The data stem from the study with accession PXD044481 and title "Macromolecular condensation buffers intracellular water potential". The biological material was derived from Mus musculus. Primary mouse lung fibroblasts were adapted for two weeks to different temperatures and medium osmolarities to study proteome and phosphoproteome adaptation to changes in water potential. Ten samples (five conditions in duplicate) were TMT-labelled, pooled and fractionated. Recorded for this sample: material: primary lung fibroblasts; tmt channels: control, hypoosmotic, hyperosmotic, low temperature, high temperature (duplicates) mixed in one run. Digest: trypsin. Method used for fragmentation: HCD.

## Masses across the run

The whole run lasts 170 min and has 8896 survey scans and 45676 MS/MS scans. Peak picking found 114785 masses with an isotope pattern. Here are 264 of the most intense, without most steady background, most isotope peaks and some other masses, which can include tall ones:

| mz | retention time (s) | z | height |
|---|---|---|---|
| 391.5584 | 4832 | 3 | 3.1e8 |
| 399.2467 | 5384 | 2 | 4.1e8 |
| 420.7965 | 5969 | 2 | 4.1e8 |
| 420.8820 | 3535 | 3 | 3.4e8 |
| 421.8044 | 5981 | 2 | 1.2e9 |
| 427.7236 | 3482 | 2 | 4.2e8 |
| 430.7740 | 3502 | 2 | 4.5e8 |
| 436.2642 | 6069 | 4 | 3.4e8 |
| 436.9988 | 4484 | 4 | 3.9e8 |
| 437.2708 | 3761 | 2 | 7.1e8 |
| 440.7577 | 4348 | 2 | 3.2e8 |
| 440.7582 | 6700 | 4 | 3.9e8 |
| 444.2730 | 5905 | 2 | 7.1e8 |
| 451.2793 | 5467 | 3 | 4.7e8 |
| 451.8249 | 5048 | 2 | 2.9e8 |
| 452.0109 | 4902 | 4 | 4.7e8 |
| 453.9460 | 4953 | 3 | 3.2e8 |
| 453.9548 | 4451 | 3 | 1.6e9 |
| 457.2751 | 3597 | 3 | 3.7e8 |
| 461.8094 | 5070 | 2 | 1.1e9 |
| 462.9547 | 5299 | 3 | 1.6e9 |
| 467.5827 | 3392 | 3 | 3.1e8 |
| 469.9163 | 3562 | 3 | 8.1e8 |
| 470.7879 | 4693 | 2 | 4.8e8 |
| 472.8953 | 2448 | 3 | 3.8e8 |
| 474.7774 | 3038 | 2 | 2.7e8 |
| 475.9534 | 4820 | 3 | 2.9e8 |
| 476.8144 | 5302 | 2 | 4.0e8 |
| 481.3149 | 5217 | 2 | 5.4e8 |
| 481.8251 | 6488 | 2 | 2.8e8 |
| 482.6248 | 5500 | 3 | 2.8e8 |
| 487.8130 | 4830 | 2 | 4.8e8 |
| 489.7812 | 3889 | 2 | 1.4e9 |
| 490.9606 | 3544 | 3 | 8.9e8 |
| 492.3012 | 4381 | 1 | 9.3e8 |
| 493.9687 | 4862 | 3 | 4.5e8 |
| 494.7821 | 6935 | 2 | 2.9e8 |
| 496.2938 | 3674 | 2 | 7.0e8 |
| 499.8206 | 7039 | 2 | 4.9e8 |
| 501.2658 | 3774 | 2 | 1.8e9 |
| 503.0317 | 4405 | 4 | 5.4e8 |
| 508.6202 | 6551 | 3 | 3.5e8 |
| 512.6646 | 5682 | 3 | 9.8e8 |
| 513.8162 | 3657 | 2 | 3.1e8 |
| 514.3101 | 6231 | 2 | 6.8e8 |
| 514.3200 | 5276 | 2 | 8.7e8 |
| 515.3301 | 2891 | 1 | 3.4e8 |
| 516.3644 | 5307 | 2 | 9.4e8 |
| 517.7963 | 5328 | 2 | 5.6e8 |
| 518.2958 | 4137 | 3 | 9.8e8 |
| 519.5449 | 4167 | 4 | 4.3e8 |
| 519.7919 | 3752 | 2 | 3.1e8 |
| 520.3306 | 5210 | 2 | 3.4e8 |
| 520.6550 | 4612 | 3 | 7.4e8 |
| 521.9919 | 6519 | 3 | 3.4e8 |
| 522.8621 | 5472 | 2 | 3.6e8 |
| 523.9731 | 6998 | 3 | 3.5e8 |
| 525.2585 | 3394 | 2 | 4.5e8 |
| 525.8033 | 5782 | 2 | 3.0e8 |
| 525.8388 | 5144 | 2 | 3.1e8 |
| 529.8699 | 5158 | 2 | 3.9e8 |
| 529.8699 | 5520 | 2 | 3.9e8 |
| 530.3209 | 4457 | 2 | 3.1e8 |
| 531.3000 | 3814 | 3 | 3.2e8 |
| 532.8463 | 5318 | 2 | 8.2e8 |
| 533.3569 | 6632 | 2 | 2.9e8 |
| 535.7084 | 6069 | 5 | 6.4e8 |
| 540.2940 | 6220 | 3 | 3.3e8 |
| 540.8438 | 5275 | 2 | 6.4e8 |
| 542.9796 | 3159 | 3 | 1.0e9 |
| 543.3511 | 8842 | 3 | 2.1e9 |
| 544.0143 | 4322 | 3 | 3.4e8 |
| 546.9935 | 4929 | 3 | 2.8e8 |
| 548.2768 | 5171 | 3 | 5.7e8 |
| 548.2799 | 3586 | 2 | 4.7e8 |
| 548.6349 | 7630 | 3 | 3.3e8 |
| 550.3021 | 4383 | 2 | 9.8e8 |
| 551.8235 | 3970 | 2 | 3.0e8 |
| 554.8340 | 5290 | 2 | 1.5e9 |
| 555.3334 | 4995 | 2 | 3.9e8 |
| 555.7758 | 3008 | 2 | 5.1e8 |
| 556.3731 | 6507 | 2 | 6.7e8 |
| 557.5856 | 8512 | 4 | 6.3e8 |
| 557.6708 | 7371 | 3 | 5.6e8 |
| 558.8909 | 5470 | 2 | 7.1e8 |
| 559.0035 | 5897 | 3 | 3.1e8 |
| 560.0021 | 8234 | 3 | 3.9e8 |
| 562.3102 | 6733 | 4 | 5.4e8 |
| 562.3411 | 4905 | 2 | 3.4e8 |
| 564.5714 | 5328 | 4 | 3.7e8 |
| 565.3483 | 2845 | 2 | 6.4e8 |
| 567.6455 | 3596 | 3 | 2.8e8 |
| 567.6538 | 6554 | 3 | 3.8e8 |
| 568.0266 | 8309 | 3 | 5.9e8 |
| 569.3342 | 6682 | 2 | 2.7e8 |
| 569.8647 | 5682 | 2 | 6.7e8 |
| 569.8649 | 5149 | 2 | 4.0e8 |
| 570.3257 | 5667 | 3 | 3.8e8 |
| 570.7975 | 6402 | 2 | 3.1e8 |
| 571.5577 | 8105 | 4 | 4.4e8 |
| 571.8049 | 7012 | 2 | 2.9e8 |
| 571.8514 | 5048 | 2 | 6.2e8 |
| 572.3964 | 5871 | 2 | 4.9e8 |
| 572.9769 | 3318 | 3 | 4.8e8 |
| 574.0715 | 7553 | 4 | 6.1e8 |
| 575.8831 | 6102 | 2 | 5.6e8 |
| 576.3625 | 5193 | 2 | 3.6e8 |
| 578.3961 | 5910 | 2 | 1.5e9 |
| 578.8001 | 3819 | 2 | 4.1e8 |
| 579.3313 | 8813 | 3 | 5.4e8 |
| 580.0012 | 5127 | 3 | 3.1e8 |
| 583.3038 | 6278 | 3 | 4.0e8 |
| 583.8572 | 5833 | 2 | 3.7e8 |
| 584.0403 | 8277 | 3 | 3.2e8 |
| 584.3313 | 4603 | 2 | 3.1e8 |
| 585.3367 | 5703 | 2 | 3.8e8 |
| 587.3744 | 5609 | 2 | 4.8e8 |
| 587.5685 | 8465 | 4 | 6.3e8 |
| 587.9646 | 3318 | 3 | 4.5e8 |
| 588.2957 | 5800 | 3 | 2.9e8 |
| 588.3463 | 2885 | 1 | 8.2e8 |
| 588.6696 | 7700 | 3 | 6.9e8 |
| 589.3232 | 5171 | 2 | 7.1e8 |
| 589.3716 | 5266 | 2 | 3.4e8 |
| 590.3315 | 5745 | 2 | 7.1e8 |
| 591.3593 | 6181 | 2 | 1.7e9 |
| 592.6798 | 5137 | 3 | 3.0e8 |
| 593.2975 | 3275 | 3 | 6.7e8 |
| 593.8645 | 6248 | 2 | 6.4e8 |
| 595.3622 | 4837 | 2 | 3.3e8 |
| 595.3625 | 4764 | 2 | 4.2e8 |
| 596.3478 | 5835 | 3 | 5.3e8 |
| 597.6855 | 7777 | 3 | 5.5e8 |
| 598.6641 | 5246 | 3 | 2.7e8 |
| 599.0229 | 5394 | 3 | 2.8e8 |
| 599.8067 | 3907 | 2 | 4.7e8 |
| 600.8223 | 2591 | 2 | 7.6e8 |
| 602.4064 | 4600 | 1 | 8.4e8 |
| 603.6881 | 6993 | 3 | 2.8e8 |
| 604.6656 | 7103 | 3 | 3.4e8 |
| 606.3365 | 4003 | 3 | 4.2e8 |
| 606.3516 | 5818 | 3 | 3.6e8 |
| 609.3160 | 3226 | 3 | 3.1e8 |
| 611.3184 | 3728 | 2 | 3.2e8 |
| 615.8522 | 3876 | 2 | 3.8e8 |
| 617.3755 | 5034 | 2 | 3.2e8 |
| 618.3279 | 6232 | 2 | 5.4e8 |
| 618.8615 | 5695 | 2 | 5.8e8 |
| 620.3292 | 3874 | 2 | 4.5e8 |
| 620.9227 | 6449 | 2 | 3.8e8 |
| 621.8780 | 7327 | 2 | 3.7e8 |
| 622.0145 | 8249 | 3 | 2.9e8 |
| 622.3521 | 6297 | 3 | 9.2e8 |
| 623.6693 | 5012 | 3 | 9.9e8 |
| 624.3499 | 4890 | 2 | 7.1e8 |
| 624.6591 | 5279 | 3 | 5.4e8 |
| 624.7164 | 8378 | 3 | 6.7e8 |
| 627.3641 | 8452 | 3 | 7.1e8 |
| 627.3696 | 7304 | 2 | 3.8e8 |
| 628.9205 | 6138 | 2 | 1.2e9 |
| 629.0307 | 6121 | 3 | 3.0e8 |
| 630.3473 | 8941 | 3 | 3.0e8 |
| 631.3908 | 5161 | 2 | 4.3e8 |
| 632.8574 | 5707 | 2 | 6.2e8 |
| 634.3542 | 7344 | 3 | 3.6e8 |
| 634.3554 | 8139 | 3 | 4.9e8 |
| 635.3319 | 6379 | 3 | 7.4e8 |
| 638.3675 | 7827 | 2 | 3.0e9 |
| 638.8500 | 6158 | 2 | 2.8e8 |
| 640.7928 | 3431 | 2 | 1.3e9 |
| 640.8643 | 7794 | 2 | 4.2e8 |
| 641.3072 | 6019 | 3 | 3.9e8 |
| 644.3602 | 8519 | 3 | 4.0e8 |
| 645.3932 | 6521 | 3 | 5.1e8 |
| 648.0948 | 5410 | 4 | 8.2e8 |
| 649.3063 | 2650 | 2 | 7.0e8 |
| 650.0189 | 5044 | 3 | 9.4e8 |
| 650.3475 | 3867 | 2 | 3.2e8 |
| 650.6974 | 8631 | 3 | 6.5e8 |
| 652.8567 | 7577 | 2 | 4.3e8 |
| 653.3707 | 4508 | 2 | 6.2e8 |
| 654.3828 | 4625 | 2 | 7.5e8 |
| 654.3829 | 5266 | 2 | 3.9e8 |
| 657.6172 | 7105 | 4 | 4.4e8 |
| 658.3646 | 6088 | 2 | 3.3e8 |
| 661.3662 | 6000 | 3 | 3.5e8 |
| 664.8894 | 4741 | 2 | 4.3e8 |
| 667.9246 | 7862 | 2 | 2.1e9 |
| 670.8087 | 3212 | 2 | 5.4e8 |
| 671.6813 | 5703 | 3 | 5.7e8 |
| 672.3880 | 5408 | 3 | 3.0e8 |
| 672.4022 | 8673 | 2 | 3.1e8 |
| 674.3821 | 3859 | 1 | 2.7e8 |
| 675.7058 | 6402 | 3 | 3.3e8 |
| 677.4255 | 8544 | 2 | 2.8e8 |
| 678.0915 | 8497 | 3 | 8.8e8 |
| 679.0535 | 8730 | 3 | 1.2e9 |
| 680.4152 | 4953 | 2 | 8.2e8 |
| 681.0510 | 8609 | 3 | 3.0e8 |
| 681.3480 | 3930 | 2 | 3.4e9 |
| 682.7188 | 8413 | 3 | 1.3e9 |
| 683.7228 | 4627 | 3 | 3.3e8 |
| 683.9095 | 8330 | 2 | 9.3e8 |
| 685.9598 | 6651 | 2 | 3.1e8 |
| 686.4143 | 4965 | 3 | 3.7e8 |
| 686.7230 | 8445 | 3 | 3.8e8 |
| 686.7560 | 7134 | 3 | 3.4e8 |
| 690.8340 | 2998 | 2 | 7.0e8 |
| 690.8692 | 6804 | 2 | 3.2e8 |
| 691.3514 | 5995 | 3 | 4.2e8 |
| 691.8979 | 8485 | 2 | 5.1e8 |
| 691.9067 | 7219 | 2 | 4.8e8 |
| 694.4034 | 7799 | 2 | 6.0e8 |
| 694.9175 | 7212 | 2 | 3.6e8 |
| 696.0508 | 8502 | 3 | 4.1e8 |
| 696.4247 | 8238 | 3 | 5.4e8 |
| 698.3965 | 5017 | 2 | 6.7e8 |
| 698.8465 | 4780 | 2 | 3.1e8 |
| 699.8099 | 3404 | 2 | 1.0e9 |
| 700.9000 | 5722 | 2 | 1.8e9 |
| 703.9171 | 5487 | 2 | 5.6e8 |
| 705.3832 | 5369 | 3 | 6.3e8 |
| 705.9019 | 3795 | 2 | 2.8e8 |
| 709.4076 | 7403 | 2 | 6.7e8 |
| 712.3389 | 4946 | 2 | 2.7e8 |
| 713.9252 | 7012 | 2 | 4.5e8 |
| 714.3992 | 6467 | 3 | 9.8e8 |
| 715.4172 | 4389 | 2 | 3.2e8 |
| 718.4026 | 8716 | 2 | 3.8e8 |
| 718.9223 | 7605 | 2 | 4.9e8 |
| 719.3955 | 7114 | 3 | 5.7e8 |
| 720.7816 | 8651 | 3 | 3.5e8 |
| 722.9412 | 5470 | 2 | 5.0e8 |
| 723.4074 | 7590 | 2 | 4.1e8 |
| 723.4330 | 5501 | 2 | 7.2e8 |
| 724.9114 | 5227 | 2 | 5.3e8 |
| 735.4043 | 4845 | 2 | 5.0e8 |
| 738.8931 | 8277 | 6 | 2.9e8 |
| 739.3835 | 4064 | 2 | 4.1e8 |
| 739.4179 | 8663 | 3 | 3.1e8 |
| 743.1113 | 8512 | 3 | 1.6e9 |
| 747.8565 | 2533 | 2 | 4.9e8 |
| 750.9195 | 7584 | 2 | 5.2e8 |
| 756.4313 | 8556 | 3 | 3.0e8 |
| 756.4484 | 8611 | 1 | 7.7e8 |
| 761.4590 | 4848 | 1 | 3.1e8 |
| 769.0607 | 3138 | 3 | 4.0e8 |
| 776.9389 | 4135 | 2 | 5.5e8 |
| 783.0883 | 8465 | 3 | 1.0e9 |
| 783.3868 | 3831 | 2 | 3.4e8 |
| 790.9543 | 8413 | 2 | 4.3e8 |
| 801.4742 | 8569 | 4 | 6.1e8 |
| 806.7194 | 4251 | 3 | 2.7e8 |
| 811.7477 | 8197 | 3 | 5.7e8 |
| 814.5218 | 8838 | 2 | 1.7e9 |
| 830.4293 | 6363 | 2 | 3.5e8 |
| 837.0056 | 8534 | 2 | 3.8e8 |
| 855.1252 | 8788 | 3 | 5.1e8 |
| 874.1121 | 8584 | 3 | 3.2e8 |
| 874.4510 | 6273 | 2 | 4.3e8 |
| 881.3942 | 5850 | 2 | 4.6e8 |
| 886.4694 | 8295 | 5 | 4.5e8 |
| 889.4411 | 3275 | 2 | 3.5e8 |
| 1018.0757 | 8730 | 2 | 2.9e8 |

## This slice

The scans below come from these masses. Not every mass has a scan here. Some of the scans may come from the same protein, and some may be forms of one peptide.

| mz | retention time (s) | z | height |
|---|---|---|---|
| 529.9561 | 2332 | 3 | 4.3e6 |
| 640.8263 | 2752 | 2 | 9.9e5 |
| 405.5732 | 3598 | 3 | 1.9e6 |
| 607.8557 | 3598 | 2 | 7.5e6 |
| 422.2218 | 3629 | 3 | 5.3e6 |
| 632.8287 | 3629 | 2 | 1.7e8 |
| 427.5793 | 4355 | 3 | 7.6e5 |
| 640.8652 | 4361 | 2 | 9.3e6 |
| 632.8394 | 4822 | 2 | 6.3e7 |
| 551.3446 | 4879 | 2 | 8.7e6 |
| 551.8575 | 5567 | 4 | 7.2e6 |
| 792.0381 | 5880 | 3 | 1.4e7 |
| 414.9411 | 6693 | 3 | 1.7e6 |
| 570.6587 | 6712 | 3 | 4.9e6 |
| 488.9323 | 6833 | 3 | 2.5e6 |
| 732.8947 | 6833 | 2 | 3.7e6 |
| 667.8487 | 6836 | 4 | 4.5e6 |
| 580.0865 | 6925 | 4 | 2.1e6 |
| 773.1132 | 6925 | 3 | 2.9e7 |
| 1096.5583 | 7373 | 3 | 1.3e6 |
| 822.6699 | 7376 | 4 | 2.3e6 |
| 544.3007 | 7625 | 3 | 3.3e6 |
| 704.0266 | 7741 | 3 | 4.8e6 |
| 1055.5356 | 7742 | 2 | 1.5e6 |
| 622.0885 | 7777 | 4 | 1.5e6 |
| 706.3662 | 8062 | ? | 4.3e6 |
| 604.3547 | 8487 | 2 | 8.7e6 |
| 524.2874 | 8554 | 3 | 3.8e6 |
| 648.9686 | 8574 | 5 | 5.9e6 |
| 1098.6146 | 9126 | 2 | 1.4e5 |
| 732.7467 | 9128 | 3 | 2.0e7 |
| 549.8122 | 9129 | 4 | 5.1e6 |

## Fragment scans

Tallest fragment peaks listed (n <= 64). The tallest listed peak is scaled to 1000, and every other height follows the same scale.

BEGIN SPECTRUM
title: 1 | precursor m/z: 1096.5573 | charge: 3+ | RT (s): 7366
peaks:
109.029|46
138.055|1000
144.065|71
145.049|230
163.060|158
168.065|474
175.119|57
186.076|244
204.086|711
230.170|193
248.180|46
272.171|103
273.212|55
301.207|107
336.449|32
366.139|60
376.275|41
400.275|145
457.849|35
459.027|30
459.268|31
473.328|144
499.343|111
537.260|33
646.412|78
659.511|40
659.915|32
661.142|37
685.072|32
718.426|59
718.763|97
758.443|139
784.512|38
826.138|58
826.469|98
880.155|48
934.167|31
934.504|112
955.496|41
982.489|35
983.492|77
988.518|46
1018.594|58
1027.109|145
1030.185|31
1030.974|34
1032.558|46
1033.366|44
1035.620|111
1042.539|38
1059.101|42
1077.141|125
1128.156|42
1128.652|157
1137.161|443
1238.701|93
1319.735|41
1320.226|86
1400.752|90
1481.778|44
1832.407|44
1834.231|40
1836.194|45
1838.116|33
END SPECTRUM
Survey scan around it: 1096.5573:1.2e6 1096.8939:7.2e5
Candidate: (tmt)-AVVFAN(HexNAc2Hex5)GSLLLTQVRPR picked at isotope +1
Match confidence: 0.90
Source protein: Inactive tyrosine-protein kinase 7 (Ptk7, Q8BKG3)
Fragment ions:
oxonium HexNAc fragment	138.06
oxonium HexNAc fragment	144.07
oxonium HexNAc-2H2O	168.07
y1	175.12
oxonium HexNAc-H2O	186.08
oxonium HexNAc	204.09
whole tag	230.17
y2	272.17
a1	273.21
b1	301.21
oxonium HexHexNAc	366.14
b2	400.28
b3	499.34
b4	646.41
Y1+++	758.44
Y2+++	826.14
Y2+++ iso1	826.47
Y3+++	880.16
Y4+++	934.17
Y4+++ iso1	934.50
Y0++	1035.62
Y1++	1137.16
Y2++	1238.70
Y3++	1319.74
Y3++ iso1	1320.23
Y4++	1400.75
Y5++	1481.78

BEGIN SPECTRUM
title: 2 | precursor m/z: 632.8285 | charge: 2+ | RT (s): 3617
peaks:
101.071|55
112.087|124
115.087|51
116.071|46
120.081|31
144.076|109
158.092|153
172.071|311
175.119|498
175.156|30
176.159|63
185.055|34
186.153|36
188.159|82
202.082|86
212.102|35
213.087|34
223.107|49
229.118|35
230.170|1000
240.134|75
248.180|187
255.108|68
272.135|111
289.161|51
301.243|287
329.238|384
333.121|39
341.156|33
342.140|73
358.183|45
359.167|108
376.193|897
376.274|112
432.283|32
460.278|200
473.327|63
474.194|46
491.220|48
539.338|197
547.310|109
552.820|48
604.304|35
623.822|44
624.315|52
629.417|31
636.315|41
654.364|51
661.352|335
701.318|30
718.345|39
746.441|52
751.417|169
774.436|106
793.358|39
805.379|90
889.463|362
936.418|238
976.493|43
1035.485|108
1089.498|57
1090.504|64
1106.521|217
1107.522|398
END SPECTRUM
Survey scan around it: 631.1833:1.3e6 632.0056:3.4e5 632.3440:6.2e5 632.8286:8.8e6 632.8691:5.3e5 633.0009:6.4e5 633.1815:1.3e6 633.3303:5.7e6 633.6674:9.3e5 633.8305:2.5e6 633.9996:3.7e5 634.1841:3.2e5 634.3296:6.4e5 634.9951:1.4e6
Candidate: (tmt)-VMSNLDSNR
Match confidence: 0.99
Source protein: Protein S100-A4 (S100a4, P07091)
Fragment ions:
imm(R-NH3)	112.09
y1-NH3	158.09
y1	175.12
internal SN	202.08
internal LD	229.12
whole tag	230.17
y2-NH3	272.14
y2	289.16
a1	301.24
b1	329.24
internal MSN	333.12
y3-H2O	358.18
y3-NH3	359.17
y3	376.19
a2	432.28
b2	460.28
y4-NH3	474.19
y4	491.22
b3	547.31
y5	604.30
precursor-H2O++	623.82
precursor-NH3++	624.32
b4	661.35
y6-NH3	701.32
y6	718.35
a5	746.44
b5	774.44
y7	805.38
b6	889.46
y8	936.42
b7	976.49

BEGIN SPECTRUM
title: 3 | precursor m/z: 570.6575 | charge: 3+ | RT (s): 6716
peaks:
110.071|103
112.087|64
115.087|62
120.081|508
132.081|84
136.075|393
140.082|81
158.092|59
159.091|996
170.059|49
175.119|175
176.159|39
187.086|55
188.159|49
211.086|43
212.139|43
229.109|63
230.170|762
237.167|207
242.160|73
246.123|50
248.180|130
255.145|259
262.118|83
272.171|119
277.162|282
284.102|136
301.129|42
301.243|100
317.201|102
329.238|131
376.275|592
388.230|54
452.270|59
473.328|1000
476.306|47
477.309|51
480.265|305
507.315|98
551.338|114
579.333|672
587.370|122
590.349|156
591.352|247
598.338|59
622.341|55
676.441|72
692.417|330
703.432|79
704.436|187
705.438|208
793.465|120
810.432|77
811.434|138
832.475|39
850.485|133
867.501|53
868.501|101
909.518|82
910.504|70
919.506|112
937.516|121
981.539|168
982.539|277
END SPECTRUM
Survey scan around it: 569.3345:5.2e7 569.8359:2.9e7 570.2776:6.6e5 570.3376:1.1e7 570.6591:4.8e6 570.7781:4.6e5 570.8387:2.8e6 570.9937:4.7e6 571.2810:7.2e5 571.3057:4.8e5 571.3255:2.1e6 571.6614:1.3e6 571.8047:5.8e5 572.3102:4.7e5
Candidate: (tmt)-SYVITGSWNPK(tmt)
Match confidence: 0.99
Source protein: Rab GTPase-activating protein 1 (Rabgap1, A2AWA9)
Fragment ions:
imm(Y)	136.08
imm(W)	159.09
whole tag	230.17
y2++	237.17
internal WN	301.13
b1	317.20
y1	376.28
a2	452.27
y2	473.33
b2	480.27
a3	551.34
b3	579.33
y3	587.37
b4	692.42
b5	793.47
b6-H2O	832.48
b6	850.49
a7	909.52
b7-H2O	919.51
b7	937.52

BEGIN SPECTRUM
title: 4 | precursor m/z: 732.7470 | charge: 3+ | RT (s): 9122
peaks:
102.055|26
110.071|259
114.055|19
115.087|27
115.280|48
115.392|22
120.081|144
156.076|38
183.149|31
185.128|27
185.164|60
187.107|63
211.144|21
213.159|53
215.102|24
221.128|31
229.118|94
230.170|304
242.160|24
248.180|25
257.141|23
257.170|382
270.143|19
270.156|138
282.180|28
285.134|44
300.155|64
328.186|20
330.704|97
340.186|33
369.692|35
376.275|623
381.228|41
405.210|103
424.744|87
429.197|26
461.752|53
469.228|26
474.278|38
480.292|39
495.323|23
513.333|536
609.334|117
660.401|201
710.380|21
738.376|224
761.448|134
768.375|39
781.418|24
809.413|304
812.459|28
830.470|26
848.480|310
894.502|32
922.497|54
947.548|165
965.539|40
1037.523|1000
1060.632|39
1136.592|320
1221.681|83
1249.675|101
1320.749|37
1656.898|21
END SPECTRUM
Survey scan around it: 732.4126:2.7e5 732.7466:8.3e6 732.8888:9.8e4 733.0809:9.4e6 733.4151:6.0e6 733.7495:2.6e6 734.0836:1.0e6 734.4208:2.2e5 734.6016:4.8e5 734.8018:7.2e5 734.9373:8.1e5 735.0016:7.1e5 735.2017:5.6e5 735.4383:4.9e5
Candidate: (ac)-ARPLEEALDVIVSTFHK(tmt)
Match confidence: 0.99
Source protein: Protein S100-A4 (S100a4, P07091)
Fragment ions:
imm(E)	102.06
imm(H)	110.07
b1	114.06
imm(F)	120.08
internal PL-CO	183.15
internal AL	185.13
internal VI-CO	185.16
internal VS	187.11
internal PL	211.14
internal VI	213.16
internal DV	215.10
internal LD	229.12
whole tag	230.17
a2	242.16
internal FH-CO	257.14
y2++	257.17
b2	270.16
internal FH	285.13
internal ALD	300.16
internal LDV	328.19
y3++	330.70
internal PLE	340.19
b6++	369.69
y1	376.28
y4++	381.23
b7++	405.21
y5++	424.74
internal EALD	429.20
b8++	461.75
internal PLEE	469.23
y6++	474.28
b4	480.29
y2-H2O	495.32
y2	513.33
b5	609.33
y3	660.40
a6	710.38
b6	738.38
y4	761.45
a7	781.42
b7	809.41
y5-H2O	830.47
y5	848.48
a8	894.50
b8	922.50
y6	947.55
b9	1037.52
y7	1060.63
b10	1136.59
a11	1221.68
b11	1249.68

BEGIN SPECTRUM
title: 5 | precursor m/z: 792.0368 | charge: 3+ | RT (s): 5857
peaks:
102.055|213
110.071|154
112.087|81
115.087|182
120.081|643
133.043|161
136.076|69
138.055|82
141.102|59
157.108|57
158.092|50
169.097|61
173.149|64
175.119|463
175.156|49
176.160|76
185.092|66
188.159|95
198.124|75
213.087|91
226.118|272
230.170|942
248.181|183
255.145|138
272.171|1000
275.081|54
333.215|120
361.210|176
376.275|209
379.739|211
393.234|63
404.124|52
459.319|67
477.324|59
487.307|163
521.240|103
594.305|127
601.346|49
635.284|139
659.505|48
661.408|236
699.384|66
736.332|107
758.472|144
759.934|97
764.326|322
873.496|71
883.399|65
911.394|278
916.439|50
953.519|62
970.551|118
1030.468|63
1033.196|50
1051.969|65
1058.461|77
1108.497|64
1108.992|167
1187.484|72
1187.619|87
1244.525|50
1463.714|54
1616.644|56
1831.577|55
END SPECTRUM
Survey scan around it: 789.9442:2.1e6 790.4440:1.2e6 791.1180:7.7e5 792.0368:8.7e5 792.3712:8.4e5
Candidate: (tmt)-MC(cam)NEFFEGC(cam)PDK(tmt)EPR
Match confidence: 0.99
Source protein: Protein S100-A4 (S100a4, P07091)
Fragment ions:
imm(E)	102.06
imm(R-NH3)	112.09
imm(F)	120.08
imm(C(cam))	133.04
y1-H2O	157.11
y1-NH3	158.09
y1	175.12
internal PD-CO	185.09
internal PD	213.09
whole tag	230.17
y2-NH3	255.15
y2	272.17
internal C(cam)N	275.08
a1	333.22
b1	361.21
y4++	379.74
internal C(cam)NE	404.12
internal K(tmt)E	487.31
b2	521.24
y8++	594.31
b3	635.28
internal PDK(tmt)E	699.38
a4	736.33
y4	758.47
b4	764.33
y5	873.50
a5	883.40
b5	911.39
y6-NH3	953.52
y6	970.55
a6	1030.47
b13++	1051.97
b6	1058.46
b8	1244.53
y10	1463.71
b11	1616.64

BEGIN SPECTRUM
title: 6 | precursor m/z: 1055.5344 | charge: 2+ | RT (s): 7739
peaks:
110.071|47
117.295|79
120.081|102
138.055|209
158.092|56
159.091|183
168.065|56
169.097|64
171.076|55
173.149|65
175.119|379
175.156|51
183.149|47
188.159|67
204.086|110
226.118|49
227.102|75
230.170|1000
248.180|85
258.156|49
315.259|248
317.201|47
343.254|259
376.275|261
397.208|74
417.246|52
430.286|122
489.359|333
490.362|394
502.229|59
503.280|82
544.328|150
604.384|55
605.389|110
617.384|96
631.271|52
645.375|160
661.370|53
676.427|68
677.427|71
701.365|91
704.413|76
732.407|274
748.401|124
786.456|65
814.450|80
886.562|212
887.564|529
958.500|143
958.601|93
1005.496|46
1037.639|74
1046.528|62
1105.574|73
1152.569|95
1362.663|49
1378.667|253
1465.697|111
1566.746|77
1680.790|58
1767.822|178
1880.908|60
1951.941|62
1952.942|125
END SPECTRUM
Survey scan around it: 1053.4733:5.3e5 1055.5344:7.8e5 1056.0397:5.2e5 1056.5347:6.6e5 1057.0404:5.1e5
Candidate: (tmt)-LSNTSPEFQEMSLLER
Match confidence: 0.99
Source protein: Phosphatidylinositol-3-phosphatase SAC1 (Sacm1l, Q9EP69)
Fragment ions:
imm(F)	120.08
y1-NH3	158.09
y1	175.12
whole tag	230.17
a1	315.26
b1	343.25
y3	417.25
b2	430.29
internal PEFQ	502.23
b3	544.33
a4	617.38
internal PEFQE	631.27
b4	645.38
a5	704.41
b5	732.41
y6	748.40
b7	958.50
y8	1005.50
precursor-H2O++	1046.53
b8	1105.57
y9	1152.57
b10	1362.66
y11	1378.67
y12	1465.70
y13	1566.75
y14	1680.79
y15	1767.82

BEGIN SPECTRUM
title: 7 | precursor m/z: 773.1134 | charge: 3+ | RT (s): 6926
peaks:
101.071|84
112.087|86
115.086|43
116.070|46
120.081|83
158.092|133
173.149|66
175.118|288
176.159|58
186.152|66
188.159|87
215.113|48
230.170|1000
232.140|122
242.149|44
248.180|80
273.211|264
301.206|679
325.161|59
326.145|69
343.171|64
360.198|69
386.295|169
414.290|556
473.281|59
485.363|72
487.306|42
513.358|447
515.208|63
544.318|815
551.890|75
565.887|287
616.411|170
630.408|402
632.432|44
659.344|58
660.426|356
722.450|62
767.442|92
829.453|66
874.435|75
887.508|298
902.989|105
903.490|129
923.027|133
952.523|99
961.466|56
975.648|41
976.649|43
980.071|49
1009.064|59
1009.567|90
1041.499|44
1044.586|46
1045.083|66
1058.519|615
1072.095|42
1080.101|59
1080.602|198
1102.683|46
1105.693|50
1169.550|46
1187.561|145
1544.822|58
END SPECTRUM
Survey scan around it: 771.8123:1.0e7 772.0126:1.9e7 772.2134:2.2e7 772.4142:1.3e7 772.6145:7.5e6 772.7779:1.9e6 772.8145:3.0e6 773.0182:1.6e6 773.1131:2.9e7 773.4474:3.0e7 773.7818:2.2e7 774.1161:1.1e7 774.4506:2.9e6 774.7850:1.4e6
Candidate: (tmt)-AIVFIK(tmt)EPSSQDALQGR
Match confidence: 0.99
Source protein: Inactive tyrosine-protein kinase 7 (Ptk7, Q8BKG3)
Fragment ions:
imm(Q)	101.07
imm(R-NH3)	112.09
imm(F)	120.08
y1-NH3	158.09
y1	175.12
y2-NH3	215.11
whole tag	230.17
y2	232.14
internal LQ	242.15
a1	273.21
b1	301.21
y3-NH3	343.17
y3	360.20
a2	386.30
b2	414.29
y4	473.28
a3	485.36
internal K(tmt)E	487.31
b3	513.36
internal PSSQD	515.21
y5	544.32
b6++	565.89
b7++	630.41
a4	632.43
y6	659.34
b4	660.43
b9++	722.45
precursor-NH3+++	767.44
y13++	829.45
y8	874.44
b12++	887.51
y14++	902.99
y14++ iso1	903.49
b13++	923.03
y15++	952.52
y9	961.47
y16++	1009.06
y16++ iso1	1009.57
y10-NH3	1041.50
y10	1058.52
y11-H2O	1169.55
y11	1187.56
y12	1544.82

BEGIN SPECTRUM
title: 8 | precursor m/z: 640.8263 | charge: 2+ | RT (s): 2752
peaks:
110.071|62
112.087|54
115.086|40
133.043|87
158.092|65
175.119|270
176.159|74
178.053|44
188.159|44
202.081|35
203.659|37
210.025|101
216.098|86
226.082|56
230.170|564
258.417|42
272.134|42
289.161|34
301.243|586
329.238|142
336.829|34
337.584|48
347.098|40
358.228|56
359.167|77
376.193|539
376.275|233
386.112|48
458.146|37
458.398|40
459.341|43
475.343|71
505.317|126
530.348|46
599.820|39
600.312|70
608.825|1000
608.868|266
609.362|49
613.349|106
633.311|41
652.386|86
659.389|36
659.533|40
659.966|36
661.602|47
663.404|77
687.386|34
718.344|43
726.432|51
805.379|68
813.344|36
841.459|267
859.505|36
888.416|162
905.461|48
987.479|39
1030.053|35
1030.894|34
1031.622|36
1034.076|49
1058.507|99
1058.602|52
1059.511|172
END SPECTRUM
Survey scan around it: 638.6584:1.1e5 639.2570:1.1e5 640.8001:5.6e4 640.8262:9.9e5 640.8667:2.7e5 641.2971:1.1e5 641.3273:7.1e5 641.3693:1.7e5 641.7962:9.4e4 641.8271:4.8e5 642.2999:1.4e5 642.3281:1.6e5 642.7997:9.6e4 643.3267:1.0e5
Compared with scan 2, this peptide measures about 16.00 Da heavier. Shared peaks include that scan's b1, y1, y2, y3, y6 and y7. Shifted by that mass: scan 2's b6 to 905.46.
Candidate: (tmt)-VM(ox)SNLDSNR
Match confidence: 0.99
Source protein: Protein S100-A4 (S100a4, P07091)
Fragment ions:
imm(R-NH3)	112.09
y1-NH3	158.09
y1	175.12
whole tag	230.17
y2-NH3	272.13
y2	289.16
a1	301.24
b1	329.24
y3-NH3	359.17
y3	376.19
precursor-CH4SO++	608.83
b4-CH4SO	613.35
y6	718.34
b5-CH4SO	726.43
y7	805.38
b6-CH4SO	841.46
y8-CH4SO	888.42
b6	905.46

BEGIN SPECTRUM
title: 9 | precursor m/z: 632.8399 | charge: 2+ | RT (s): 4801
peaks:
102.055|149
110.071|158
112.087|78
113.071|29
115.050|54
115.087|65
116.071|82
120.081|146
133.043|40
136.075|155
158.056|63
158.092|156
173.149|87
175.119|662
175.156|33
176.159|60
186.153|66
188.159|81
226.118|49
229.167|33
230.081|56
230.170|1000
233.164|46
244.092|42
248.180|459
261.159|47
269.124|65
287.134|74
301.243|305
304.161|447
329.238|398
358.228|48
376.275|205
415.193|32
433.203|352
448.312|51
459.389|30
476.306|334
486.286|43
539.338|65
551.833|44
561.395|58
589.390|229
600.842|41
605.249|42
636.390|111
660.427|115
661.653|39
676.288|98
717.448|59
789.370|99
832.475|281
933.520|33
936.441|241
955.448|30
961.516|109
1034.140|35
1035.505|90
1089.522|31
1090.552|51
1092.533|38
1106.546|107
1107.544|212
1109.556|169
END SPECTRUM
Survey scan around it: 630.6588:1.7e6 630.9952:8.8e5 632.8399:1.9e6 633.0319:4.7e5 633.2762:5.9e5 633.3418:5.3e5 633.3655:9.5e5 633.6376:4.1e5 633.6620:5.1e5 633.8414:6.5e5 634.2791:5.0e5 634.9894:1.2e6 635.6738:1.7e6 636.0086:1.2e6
Candidate: (tmt)-VFIAGDEER
Match confidence: 0.99
Source protein: Inactive tyrosine-protein kinase 7 (Ptk7, Q8BKG3)
Fragment ions:
imm(E)	102.06
imm(R-NH3)	112.09
imm(F)	120.08
y1-NH3	158.09
y1	175.12
whole tag	230.17
internal FI-CO	233.16
internal AGD	244.09
internal FI	261.16
y2-NH3	287.13
a1	301.24
y2	304.16
b1	329.24
y3-H2O	415.19
y3	433.20
a2	448.31
b2	476.31
a3	561.40
b3	589.39
y5	605.25
b4	660.43
y6	676.29
b5	717.45
y7	789.37
b6	832.48
a7	933.52
y8	936.44
b7	961.52
b8	1090.55

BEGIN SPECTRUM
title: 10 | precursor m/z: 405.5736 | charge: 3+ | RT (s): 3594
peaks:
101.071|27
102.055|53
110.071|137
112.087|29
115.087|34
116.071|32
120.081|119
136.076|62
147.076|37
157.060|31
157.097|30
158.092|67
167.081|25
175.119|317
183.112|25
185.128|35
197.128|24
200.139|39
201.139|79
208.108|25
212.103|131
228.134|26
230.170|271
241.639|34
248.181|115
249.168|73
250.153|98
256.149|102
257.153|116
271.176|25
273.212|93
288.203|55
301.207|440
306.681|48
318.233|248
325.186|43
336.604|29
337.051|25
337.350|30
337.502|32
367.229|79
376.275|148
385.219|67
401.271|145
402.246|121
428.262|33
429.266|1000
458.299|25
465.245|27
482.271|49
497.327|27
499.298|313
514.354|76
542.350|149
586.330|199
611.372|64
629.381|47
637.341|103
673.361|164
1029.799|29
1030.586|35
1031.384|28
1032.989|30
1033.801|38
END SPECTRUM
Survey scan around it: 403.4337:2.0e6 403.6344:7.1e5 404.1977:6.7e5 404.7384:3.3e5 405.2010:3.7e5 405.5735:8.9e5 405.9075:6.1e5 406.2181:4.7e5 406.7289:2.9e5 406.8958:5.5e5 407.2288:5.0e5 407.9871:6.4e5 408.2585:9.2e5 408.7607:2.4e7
Candidate: (tmt)-AQISSPNLR
Match confidence: 0.99
Source protein: SH3 and PX domain-containing protein 2A (Sh3pxd2a, O89032)
Fragment ions:
imm(Q)	101.07
imm(R-NH3)	112.09
y1-NH3	158.09
y1	175.12
internal NL-CO	200.14
internal PN	212.10
internal NL	228.13
whole tag	230.17
y4-NH3++	241.64
y4++	250.15
y2-NH3	271.18
a1	273.21
y2	288.20
b1	301.21
internal PNL	325.19
y3-NH3	385.22
a2	401.27
y3	402.25
b2	429.27
y4-NH3	482.27
y4	499.30
a3	514.35
b3	542.35
y5	586.33
b4-H2O	611.37
b4	629.38
y6	673.36

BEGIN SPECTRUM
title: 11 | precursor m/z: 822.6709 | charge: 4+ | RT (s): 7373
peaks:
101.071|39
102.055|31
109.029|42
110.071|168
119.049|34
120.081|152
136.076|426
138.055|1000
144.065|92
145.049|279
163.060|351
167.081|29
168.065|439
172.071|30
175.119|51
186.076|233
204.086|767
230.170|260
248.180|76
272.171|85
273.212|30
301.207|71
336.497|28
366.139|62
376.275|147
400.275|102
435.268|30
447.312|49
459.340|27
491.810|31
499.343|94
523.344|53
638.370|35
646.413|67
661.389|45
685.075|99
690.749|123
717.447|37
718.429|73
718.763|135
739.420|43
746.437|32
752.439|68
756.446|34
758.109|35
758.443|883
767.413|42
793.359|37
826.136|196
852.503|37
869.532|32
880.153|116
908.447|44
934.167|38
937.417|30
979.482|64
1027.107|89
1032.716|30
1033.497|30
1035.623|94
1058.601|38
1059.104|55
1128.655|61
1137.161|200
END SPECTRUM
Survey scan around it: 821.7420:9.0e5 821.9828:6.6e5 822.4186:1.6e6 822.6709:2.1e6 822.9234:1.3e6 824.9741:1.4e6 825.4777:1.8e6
Candidate: (tmt)-AVVFAN(HexNAc2Hex5)GSLLLTQVRPR picked at isotope +1
Match confidence: 0.90
Source protein: Inactive tyrosine-protein kinase 7 (Ptk7, Q8BKG3)
Fragment ions:
imm(Q)	101.07
imm(F)	120.08
oxonium HexNAc fragment	138.06
oxonium HexNAc fragment	144.07
oxonium HexNAc-2H2O	168.07
internal NG	172.07
y1	175.12
oxonium HexNAc-H2O	186.08
oxonium HexNAc	204.09
whole tag	230.17
y2	272.17
a1	273.21
b1	301.21
oxonium HexHexNAc	366.14
b2	400.28
y7++	435.27
y8++	491.81
b3	499.34
y5-NH3	638.37
b4	646.41
Y0+++	690.75
b5	717.45
y6-NH3	739.42
y6	756.45
Y1+++	758.44
Y2+++	826.14
y7-NH3	852.50
y7	869.53
Y3+++	880.15
Y4+++	934.17
Y0++	1035.62
Y1++	1137.16

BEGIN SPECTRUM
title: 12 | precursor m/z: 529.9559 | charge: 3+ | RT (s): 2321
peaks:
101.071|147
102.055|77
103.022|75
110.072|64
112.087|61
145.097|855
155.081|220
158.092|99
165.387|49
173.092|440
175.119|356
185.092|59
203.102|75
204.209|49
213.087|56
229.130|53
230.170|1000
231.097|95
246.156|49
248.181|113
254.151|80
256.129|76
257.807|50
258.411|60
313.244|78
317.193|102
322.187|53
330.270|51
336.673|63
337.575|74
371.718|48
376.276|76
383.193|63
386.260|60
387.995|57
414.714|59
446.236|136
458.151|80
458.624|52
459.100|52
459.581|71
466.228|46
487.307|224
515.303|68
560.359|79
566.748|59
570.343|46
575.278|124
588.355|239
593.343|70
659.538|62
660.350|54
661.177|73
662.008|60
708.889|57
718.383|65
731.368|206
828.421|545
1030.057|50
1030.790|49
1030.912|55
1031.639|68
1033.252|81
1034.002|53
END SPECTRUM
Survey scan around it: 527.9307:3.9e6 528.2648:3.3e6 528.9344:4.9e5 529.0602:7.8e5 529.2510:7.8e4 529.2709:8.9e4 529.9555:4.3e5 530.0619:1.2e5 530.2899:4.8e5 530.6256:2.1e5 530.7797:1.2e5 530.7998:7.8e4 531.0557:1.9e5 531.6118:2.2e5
Candidate: TATEK(tmt)PGVEEAAR
Match confidence: 0.99
Source protein: NADPH:adrenodoxin oxidoreductase, mitochondrial (Fdxr, Q61578)
Fragment ions:
imm(E)	102.06
imm(R-NH3)	112.09
a2	145.10
b2-H2O	155.08
y1-NH3	158.09
b2	173.09
y1	175.12
internal TE-CO	203.10
internal TE-H2O	213.09
y2-NH3	229.13
whole tag	230.17
internal TE	231.10
y2	246.16
internal PGV	254.15
b3-H2O	256.13
y3	317.19
b5-H2O++	371.72
internal PGVE	383.19
y8++	414.71
y4	446.24
internal EK(tmt)	487.31
internal TEK(tmt)-H2O	570.34
y5	575.28
internal TEK(tmt)	588.36
y9++	593.34
y7	731.37
y8	828.42

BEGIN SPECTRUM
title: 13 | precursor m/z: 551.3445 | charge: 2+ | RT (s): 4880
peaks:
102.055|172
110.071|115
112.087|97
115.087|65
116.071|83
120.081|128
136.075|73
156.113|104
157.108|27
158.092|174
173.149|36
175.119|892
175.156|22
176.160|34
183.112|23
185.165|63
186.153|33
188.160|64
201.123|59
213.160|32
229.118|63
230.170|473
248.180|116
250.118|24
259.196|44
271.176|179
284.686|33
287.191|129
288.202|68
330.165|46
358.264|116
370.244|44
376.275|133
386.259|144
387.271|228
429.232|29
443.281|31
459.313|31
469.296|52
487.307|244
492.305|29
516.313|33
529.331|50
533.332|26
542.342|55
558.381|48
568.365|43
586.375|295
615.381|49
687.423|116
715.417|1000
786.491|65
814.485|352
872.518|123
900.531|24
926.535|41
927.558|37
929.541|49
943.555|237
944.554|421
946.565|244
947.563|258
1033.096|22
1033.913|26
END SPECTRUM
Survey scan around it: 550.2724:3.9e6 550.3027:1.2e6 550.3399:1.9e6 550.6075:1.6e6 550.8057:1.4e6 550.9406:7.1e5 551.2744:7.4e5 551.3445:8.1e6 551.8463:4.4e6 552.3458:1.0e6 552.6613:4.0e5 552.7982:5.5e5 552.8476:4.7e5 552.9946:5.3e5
Candidate: (tmt)-GVTVEVIR
Match confidence: 0.99
Source protein: SH3 and PX domain-containing protein 2A (Sh3pxd2a, O89032)
Fragment ions:
imm(E)	102.06
imm(R-NH3)	112.09
y1-H2O	157.11
y1-NH3	158.09
y1	175.12
internal VT-H2O	183.11
internal VI-CO	185.17
internal VT	201.12
internal VI	213.16
internal VE	229.12
whole tag	230.17
a1	259.20
y2-NH3	271.18
b1	287.19
y2	288.20
internal TVE	330.17
a2	358.26
y3-NH3	370.24
b2	386.26
y3	387.27
internal VTVE	429.23
a3	459.31
b3-H2O	469.30
b3	487.31
y4	516.31
precursor-H2O++	542.34
a4	558.38
b4-H2O	568.37
b4	586.38
y5	615.38
a5	687.42
b5	715.42
a6	786.49
b6	814.49

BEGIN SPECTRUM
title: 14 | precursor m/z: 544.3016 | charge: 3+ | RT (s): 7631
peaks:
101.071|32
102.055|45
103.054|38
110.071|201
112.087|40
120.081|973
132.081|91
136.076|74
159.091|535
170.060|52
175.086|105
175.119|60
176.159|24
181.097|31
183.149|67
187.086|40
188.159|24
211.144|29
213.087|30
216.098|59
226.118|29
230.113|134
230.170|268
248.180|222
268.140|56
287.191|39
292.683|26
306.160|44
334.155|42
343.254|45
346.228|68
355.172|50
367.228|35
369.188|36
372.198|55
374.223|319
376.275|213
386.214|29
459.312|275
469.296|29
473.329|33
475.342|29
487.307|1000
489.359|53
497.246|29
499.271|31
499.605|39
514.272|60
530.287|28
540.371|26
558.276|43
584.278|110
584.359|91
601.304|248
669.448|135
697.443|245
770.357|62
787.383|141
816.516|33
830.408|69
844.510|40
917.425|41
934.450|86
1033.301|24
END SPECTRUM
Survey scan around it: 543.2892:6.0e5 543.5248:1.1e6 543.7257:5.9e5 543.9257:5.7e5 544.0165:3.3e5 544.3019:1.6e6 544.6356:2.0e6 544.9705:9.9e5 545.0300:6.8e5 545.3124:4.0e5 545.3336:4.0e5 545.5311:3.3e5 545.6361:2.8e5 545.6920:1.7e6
Candidate: (tmt)-GSIPIFWSQRPN
Match confidence: 0.99
Source protein: Phosphatidylinositol-3-phosphatase SAC1 (Sacm1l, Q9EP69)
Fragment ions:
imm(Q)	101.07
imm(R-NH3)	112.09
imm(F)	120.08
imm(W)	159.09
internal IP-CO	183.15
internal IP	211.14
y2-NH3	213.09
internal SQ	216.10
y2	230.11
whole tag	230.17
b1	287.19
internal FW-CO	306.16
internal FW	334.16
a2	346.23
y3-NH3	369.19
internal SQR	372.20
b2	374.22
y3	386.21
a3	459.31
b3-H2O	469.30
b3	487.31
y4-NH3	497.25
y4	514.27
internal WSQR	558.28
y5-NH3	584.28
b4	584.36
y5	601.30
a5	669.45
b5	697.44
y6-NH3	770.36
y6	787.38
a6	816.52
b6	844.51
y7-NH3	917.43
y7	934.45

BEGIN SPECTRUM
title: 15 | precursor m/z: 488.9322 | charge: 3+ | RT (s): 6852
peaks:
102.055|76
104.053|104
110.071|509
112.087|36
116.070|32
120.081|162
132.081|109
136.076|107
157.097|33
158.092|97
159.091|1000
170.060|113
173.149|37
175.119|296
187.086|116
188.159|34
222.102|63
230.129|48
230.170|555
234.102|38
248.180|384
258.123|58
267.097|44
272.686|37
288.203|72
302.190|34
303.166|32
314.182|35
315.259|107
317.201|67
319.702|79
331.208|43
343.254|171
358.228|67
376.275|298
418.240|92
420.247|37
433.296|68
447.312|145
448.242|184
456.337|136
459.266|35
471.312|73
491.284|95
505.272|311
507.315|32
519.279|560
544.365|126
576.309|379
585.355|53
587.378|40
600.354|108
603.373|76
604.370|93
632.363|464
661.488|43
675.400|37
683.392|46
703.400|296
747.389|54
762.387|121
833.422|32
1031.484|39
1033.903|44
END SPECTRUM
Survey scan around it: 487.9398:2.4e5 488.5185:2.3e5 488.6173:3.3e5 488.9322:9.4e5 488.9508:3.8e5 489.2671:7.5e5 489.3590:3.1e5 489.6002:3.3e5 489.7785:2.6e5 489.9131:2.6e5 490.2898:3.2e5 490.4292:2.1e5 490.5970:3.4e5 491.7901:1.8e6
Candidate: (tmt)-SMALAWASSGVR
Match confidence: 0.99
Source protein: Peroxisomal trans-2-enoyl-CoA reductase (Pecr, Q99MZ7)
Fragment ions:
imm(M)	104.05
imm(R-NH3)	112.09
internal GV	157.10
y1-NH3	158.09
imm(W)	159.09
y1	175.12
internal AW-CO	230.13
whole tag	230.17
internal AW	258.12
y3-NH3	314.18
b1	317.20
y3	331.21
y4	418.24
a2	420.25
b2	448.24
a3	491.28
y5	505.27
b3	519.28
y6	576.31
a4	604.37
b4	632.36
a5	675.40
b5	703.40
y7	762.39
y8	833.42

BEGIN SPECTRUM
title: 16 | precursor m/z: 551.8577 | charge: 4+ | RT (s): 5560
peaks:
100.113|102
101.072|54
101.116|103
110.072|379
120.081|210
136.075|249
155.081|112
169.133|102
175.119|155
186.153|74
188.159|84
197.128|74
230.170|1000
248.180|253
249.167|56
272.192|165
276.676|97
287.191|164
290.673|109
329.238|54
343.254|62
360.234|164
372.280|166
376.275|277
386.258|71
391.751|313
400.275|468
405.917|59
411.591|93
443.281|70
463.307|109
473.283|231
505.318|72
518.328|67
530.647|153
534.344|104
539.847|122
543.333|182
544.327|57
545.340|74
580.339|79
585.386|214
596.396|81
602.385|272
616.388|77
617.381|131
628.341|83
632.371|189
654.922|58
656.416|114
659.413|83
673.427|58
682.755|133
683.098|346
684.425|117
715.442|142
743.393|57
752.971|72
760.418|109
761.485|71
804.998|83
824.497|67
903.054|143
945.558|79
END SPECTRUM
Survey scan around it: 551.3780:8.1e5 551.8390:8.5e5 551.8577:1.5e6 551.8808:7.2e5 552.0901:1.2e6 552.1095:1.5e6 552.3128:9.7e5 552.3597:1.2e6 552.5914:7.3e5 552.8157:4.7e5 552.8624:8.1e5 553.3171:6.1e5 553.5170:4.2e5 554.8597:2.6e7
Candidate: (tmt)-GIPVSPVRPK(tmt)PIEK(tmt)
Match confidence: 0.99
Source protein: SH3 and PX domain-containing protein 2A (Sh3pxd2a, O89032)
Fragment ions:
whole tag	230.17
b1	287.19
a2	372.28
y1	376.28
b2	400.28
y2	505.32
b8++	518.33
y6++	585.39
b4	596.40
y12+++	602.39
y7-NH3++	654.92

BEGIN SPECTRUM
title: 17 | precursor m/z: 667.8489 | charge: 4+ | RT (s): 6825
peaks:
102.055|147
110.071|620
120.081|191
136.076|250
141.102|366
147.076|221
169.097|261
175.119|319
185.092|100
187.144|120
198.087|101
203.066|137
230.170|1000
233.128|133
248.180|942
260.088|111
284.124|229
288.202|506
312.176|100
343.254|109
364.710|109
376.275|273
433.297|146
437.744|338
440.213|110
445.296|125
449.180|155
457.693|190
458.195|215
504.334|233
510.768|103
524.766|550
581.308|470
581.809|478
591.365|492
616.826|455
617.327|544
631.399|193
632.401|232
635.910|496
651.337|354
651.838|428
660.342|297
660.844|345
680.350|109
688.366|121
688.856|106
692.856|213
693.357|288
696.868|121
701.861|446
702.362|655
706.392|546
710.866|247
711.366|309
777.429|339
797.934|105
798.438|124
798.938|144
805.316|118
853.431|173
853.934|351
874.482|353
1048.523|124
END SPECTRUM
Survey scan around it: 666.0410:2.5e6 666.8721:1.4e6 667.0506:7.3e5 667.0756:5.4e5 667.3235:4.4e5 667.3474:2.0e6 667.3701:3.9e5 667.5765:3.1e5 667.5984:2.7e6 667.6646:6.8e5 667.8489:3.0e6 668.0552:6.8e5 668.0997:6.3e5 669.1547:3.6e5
Candidate: (tmt)-DRPSFSEIASTLGDSPADSK(tmt)Q picked at isotope +2
Match confidence: 0.99
Source protein: Inactive tyrosine-protein kinase 7 (Ptk7, Q8BKG3)
Fragment ions:
imm(E)	102.06
imm(F)	120.08
y1	147.08
whole tag	230.17
internal GDS	260.09
internal PAD	284.12
y6++	437.74
y2	504.33
b7++	524.77
b8++	581.31
b8++ iso1	581.81
y3	591.37
b9++	616.83
b9++ iso1	617.33
b10-H2O++	651.34
b10-H2O++ iso1	651.84
b10++	660.34
b10++ iso1	660.84
b11-H2O++	701.86
b11-H2O++ iso1	702.36
y4	706.39
b11++	710.87
b11++ iso1	711.37
y5	777.43
b14++	853.43
b14++ iso1	853.93
y6	874.48
b7	1048.52

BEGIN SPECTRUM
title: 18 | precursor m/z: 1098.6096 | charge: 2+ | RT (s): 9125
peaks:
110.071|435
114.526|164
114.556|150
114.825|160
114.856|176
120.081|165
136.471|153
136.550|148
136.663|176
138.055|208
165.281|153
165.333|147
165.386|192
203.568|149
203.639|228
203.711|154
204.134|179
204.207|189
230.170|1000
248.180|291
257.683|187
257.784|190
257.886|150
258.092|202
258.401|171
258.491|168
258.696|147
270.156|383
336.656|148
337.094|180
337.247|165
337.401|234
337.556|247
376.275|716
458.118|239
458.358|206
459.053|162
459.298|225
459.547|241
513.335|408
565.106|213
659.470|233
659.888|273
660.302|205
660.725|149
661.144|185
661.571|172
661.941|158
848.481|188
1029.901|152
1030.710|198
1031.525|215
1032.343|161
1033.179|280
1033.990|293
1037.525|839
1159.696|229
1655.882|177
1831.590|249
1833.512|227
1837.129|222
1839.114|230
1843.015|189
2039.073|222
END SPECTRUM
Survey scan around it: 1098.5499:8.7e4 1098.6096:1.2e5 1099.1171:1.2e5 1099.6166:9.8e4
Same neutral mass as scan 4, in a different charge state and at about the same time. Recurring here: that scan's b2, b9, y1, y2 and y5.
Candidate: (ac)-ARPLEEALDVIVSTFHK(tmt)
Match confidence: 0.90
Source protein: Protein S100-A4 (S100a4, P07091)
Fragment ions:
imm(H)	110.07
imm(F)	120.08
whole tag	230.17
b2	270.16
y1	376.28
y2	513.34
y5	848.48
b9	1037.53
y8	1159.70

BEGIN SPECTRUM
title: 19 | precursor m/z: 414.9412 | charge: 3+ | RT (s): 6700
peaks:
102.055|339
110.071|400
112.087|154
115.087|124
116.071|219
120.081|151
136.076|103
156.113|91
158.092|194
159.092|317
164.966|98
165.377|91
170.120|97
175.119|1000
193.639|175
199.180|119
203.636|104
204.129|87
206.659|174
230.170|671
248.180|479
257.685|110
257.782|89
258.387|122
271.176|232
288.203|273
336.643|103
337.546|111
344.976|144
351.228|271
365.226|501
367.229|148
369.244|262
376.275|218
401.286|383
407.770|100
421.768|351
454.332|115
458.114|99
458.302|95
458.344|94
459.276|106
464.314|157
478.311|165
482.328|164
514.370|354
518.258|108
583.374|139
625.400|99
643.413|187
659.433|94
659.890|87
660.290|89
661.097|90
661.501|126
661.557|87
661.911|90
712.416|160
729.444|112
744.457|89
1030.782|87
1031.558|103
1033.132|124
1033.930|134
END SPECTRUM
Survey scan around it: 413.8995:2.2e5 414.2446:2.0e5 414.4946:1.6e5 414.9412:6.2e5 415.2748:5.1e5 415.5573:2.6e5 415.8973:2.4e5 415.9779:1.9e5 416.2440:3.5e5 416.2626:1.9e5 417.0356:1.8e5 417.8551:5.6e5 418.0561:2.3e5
Candidate: (tmt)-RLTELLLR
Match confidence: 0.99
Source protein: NADPH:adrenodoxin oxidoreductase, mitochondrial (Fdxr, Q61578)
Fragment ions:
imm(E)	102.06
imm(R-NH3)	112.09
y1-NH3	158.09
y1	175.12
b1++	193.64
whole tag	230.17
y4++	257.69
y2-NH3	271.18
y2	288.20
b4++	365.23
y3	401.29
b5++	421.77
b6++	478.31
b2-NH3	482.33
y4	514.37
b3-NH3	583.37
y5-H2O	625.40
y5	643.41
b4-NH3	712.42
b4	729.44
y6	744.46

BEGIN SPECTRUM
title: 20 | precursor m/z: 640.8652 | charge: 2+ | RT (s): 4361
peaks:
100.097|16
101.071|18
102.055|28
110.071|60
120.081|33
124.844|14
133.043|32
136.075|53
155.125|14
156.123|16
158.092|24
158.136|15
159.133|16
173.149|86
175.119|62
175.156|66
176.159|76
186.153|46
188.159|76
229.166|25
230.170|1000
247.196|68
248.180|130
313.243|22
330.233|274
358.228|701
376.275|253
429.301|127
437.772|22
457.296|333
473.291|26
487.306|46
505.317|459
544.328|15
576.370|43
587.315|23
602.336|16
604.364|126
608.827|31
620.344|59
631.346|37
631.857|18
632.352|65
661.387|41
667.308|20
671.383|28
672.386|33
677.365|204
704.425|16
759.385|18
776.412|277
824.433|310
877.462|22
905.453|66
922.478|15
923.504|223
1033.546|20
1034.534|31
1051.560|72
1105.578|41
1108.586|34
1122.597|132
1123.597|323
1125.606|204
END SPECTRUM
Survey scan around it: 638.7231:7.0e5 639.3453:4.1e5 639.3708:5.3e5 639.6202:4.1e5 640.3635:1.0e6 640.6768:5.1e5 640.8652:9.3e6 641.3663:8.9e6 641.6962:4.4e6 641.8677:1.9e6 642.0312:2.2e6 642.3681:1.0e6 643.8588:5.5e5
Candidate: (tmt)-QVFGDEK(tmt)
Match confidence: 0.99
Source protein: Palmitoyltransferase ZDHHC20 (Zdhhc20, Q5Y5T1) (or a close relative)
Fragment ions:
imm(Q)	101.07
imm(E)	102.06
imm(F)	120.08
whole tag	230.17
a1	330.23
b1	358.23
y1	376.28
a2	429.30
b2	457.30
y2-H2O	487.31
y2	505.32
a3	576.37
y3-H2O	602.34
b3	604.36
y3	620.34
precursor-H2O++	631.86
precursor-NH3++	632.35
b4	661.39
y4	677.37
b5-NH3	759.39
b5	776.41
y5	824.43
a6	877.46
b6	905.45
y6	923.50

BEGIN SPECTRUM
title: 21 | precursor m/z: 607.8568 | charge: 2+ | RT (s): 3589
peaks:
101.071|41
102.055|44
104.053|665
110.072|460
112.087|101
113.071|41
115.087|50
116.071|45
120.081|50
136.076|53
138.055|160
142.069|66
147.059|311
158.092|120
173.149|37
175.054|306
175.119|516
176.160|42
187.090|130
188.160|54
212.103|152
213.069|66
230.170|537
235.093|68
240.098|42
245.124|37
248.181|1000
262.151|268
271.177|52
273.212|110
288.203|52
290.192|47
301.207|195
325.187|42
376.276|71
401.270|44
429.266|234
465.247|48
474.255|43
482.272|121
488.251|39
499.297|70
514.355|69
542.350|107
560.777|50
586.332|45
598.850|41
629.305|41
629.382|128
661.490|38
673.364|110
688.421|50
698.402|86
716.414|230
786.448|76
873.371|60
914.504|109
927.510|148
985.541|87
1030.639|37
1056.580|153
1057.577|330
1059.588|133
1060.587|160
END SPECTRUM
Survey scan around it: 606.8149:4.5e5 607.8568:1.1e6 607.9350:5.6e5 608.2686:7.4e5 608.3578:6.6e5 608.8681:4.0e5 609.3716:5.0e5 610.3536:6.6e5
The same neutral mass as scan 10, in a different charge state and at about the same time. The peaks in common include that scan's b2, b3, b4, y1, y2, y4, y5 and y6.
Candidate: (tmt)-AQISSPNLR
Match confidence: 0.99
Source protein: SH3 and PX domain-containing protein 2A (Sh3pxd2a, O89032)
Fragment ions:
imm(Q)	101.07
imm(R-NH3)	112.09
y1-NH3	158.09
y1	175.12
whole tag	230.17
y2-NH3	271.18
a1	273.21
y2	288.20
b1	301.21
internal PNL	325.19
a2	401.27
b2	429.27
y4-NH3	482.27
y4	499.30
a3	514.36
b3	542.35
y5	586.33
precursor-H2O++	598.85
b4	629.38
y6	673.36
a5	688.42
b5-H2O	698.40
b5	716.41
y7	786.45
y8	914.50
b7	927.51

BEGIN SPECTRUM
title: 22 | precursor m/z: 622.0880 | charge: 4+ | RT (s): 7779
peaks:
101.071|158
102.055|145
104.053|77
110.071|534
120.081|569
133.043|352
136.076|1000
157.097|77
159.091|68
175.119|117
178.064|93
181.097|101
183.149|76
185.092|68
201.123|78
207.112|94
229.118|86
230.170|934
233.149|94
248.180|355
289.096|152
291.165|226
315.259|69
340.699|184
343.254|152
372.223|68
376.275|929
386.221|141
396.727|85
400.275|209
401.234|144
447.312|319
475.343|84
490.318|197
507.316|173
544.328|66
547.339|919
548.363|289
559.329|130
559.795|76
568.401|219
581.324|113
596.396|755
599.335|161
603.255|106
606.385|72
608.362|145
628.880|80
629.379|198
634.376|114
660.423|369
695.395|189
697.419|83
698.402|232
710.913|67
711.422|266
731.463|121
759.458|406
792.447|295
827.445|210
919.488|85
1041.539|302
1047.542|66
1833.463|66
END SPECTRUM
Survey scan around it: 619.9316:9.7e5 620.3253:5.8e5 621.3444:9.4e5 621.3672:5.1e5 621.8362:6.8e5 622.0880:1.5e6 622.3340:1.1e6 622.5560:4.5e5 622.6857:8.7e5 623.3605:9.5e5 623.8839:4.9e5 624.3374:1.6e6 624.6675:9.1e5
Candidate: (tmt)-LGPVYC(cam)QASFSGTNIIGNK(tmt) picked at isotope +1
Match confidence: 0.98
Source protein: Glucocorticoid receptor (Nr3c1, P06537)
Fragment ions:
imm(Q)	101.07
imm(F)	120.08
imm(C(cam))	133.04
imm(Y)	136.08
whole tag	230.17
a1	315.26
b1	343.25
y1	376.28
b2	400.28
y2	490.32
y3	547.34
a4	568.40
b4	596.40
y4	660.42
a5	731.46
b5	759.46
b6	919.49
b7	1047.54

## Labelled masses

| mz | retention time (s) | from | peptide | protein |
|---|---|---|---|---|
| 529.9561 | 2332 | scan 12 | TATEK(tmt)PGVEEAAR | Fdxr |
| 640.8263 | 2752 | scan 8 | (tmt)-VM(ox)SNLDSNR | S100a4 |
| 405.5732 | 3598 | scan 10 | (tmt)-AQISSPNLR | Sh3pxd2a |
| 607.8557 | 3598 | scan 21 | (tmt)-AQISSPNLR | Sh3pxd2a |
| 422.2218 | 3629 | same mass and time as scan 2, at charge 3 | (tmt)-VMSNLDSNR | S100a4 |
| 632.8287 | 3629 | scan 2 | (tmt)-VMSNLDSNR | S100a4 |
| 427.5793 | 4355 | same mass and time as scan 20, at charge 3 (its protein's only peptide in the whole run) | (tmt)-QVFGDEK(tmt) | Zdhhc20 (or a close relative) (rests on one peptide) |
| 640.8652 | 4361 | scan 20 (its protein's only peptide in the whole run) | (tmt)-QVFGDEK(tmt) | Zdhhc20 (or a close relative) (rests on one peptide) |
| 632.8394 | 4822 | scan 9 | (tmt)-VFIAGDEER | Ptk7 |
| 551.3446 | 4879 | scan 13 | (tmt)-GVTVEVIR | Sh3pxd2a |
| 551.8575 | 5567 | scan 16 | (tmt)-GIPVSPVRPK(tmt)PIEK(tmt) | Sh3pxd2a |
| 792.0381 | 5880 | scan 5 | (tmt)-MC(cam)NEFFEGC(cam)PDK(tmt)EPR | S100a4 |
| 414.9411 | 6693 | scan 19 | (tmt)-RLTELLLR | Fdxr |
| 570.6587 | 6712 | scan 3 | (tmt)-SYVITGSWNPK(tmt) | Rabgap1 |
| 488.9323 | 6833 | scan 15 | (tmt)-SMALAWASSGVR | Pecr |
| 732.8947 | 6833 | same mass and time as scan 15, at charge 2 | (tmt)-SMALAWASSGVR | Pecr |
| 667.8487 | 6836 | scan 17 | (tmt)-DRPSFSEIASTLGDSPADSK(tmt)Q picked at isotope +2 | Ptk7 |
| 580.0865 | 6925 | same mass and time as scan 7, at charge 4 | (tmt)-AIVFIK(tmt)EPSSQDALQGR | Ptk7 |
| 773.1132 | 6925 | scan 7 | (tmt)-AIVFIK(tmt)EPSSQDALQGR | Ptk7 |
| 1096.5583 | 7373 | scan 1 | (tmt)-AVVFAN(HexNAc2Hex5)GSLLLTQVRPR picked at isotope +1 | Ptk7 |
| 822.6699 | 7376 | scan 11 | (tmt)-AVVFAN(HexNAc2Hex5)GSLLLTQVRPR picked at isotope +1 | Ptk7 |
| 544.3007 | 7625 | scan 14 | (tmt)-GSIPIFWSQRPN | Sacm1l |
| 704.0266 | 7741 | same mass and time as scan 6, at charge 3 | (tmt)-LSNTSPEFQEMSLLER | Sacm1l |
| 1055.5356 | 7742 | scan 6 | (tmt)-LSNTSPEFQEMSLLER | Sacm1l |
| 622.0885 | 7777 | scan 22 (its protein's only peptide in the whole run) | (tmt)-LGPVYC(cam)QASFSGTNIIGNK(tmt) picked at isotope +1 | Nr3c1 (rests on one peptide) |
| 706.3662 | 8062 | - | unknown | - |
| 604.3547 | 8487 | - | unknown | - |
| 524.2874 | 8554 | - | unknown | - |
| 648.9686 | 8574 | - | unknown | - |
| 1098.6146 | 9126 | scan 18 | (ac)-ARPLEEALDVIVSTFHK(tmt) | S100a4 |
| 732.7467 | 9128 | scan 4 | (ac)-ARPLEEALDVIVSTFHK(tmt) | S100a4 |
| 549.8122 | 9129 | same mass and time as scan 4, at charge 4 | (ac)-ARPLEEALDVIVSTFHK(tmt) | S100a4 |

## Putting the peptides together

- Scans 1, 7, 9, 11 and 17: 4 peptides of Inactive tyrosine-protein kinase 7 (Ptk7, Q8BKG3). These scans cover residues 23-39, 270-286, 324-332 and 1042-1062 of its 1062 residues.
- Scans 2, 4, 5, 8 and 18: 3 peptides of Protein S100-A4 (S100a4, P07091). These scans cover residues 2-18, 58-66 and 85-99 of its 101 residues.
- Scans 6 and 14: 2 peptides of Phosphatidylinositol-3-phosphatase SAC1 (Sacm1l, Q9EP69). These scans cover residues 146-161 and 258-269 of its 587 residues.
- Scans 10, 13, 16 and 21: 3 peptides of SH3 and PX domain-containing protein 2A (Sh3pxd2a, O89032). These scans cover residues 290-297, 416-424 and 1043-1056 of its 1124 residues.
- Scans 12 and 19: 2 peptides of NADPH:adrenodoxin oxidoreductase, mitochondrial (Fdxr, Q61578). These scans cover residues 278-298 of its 494 residues.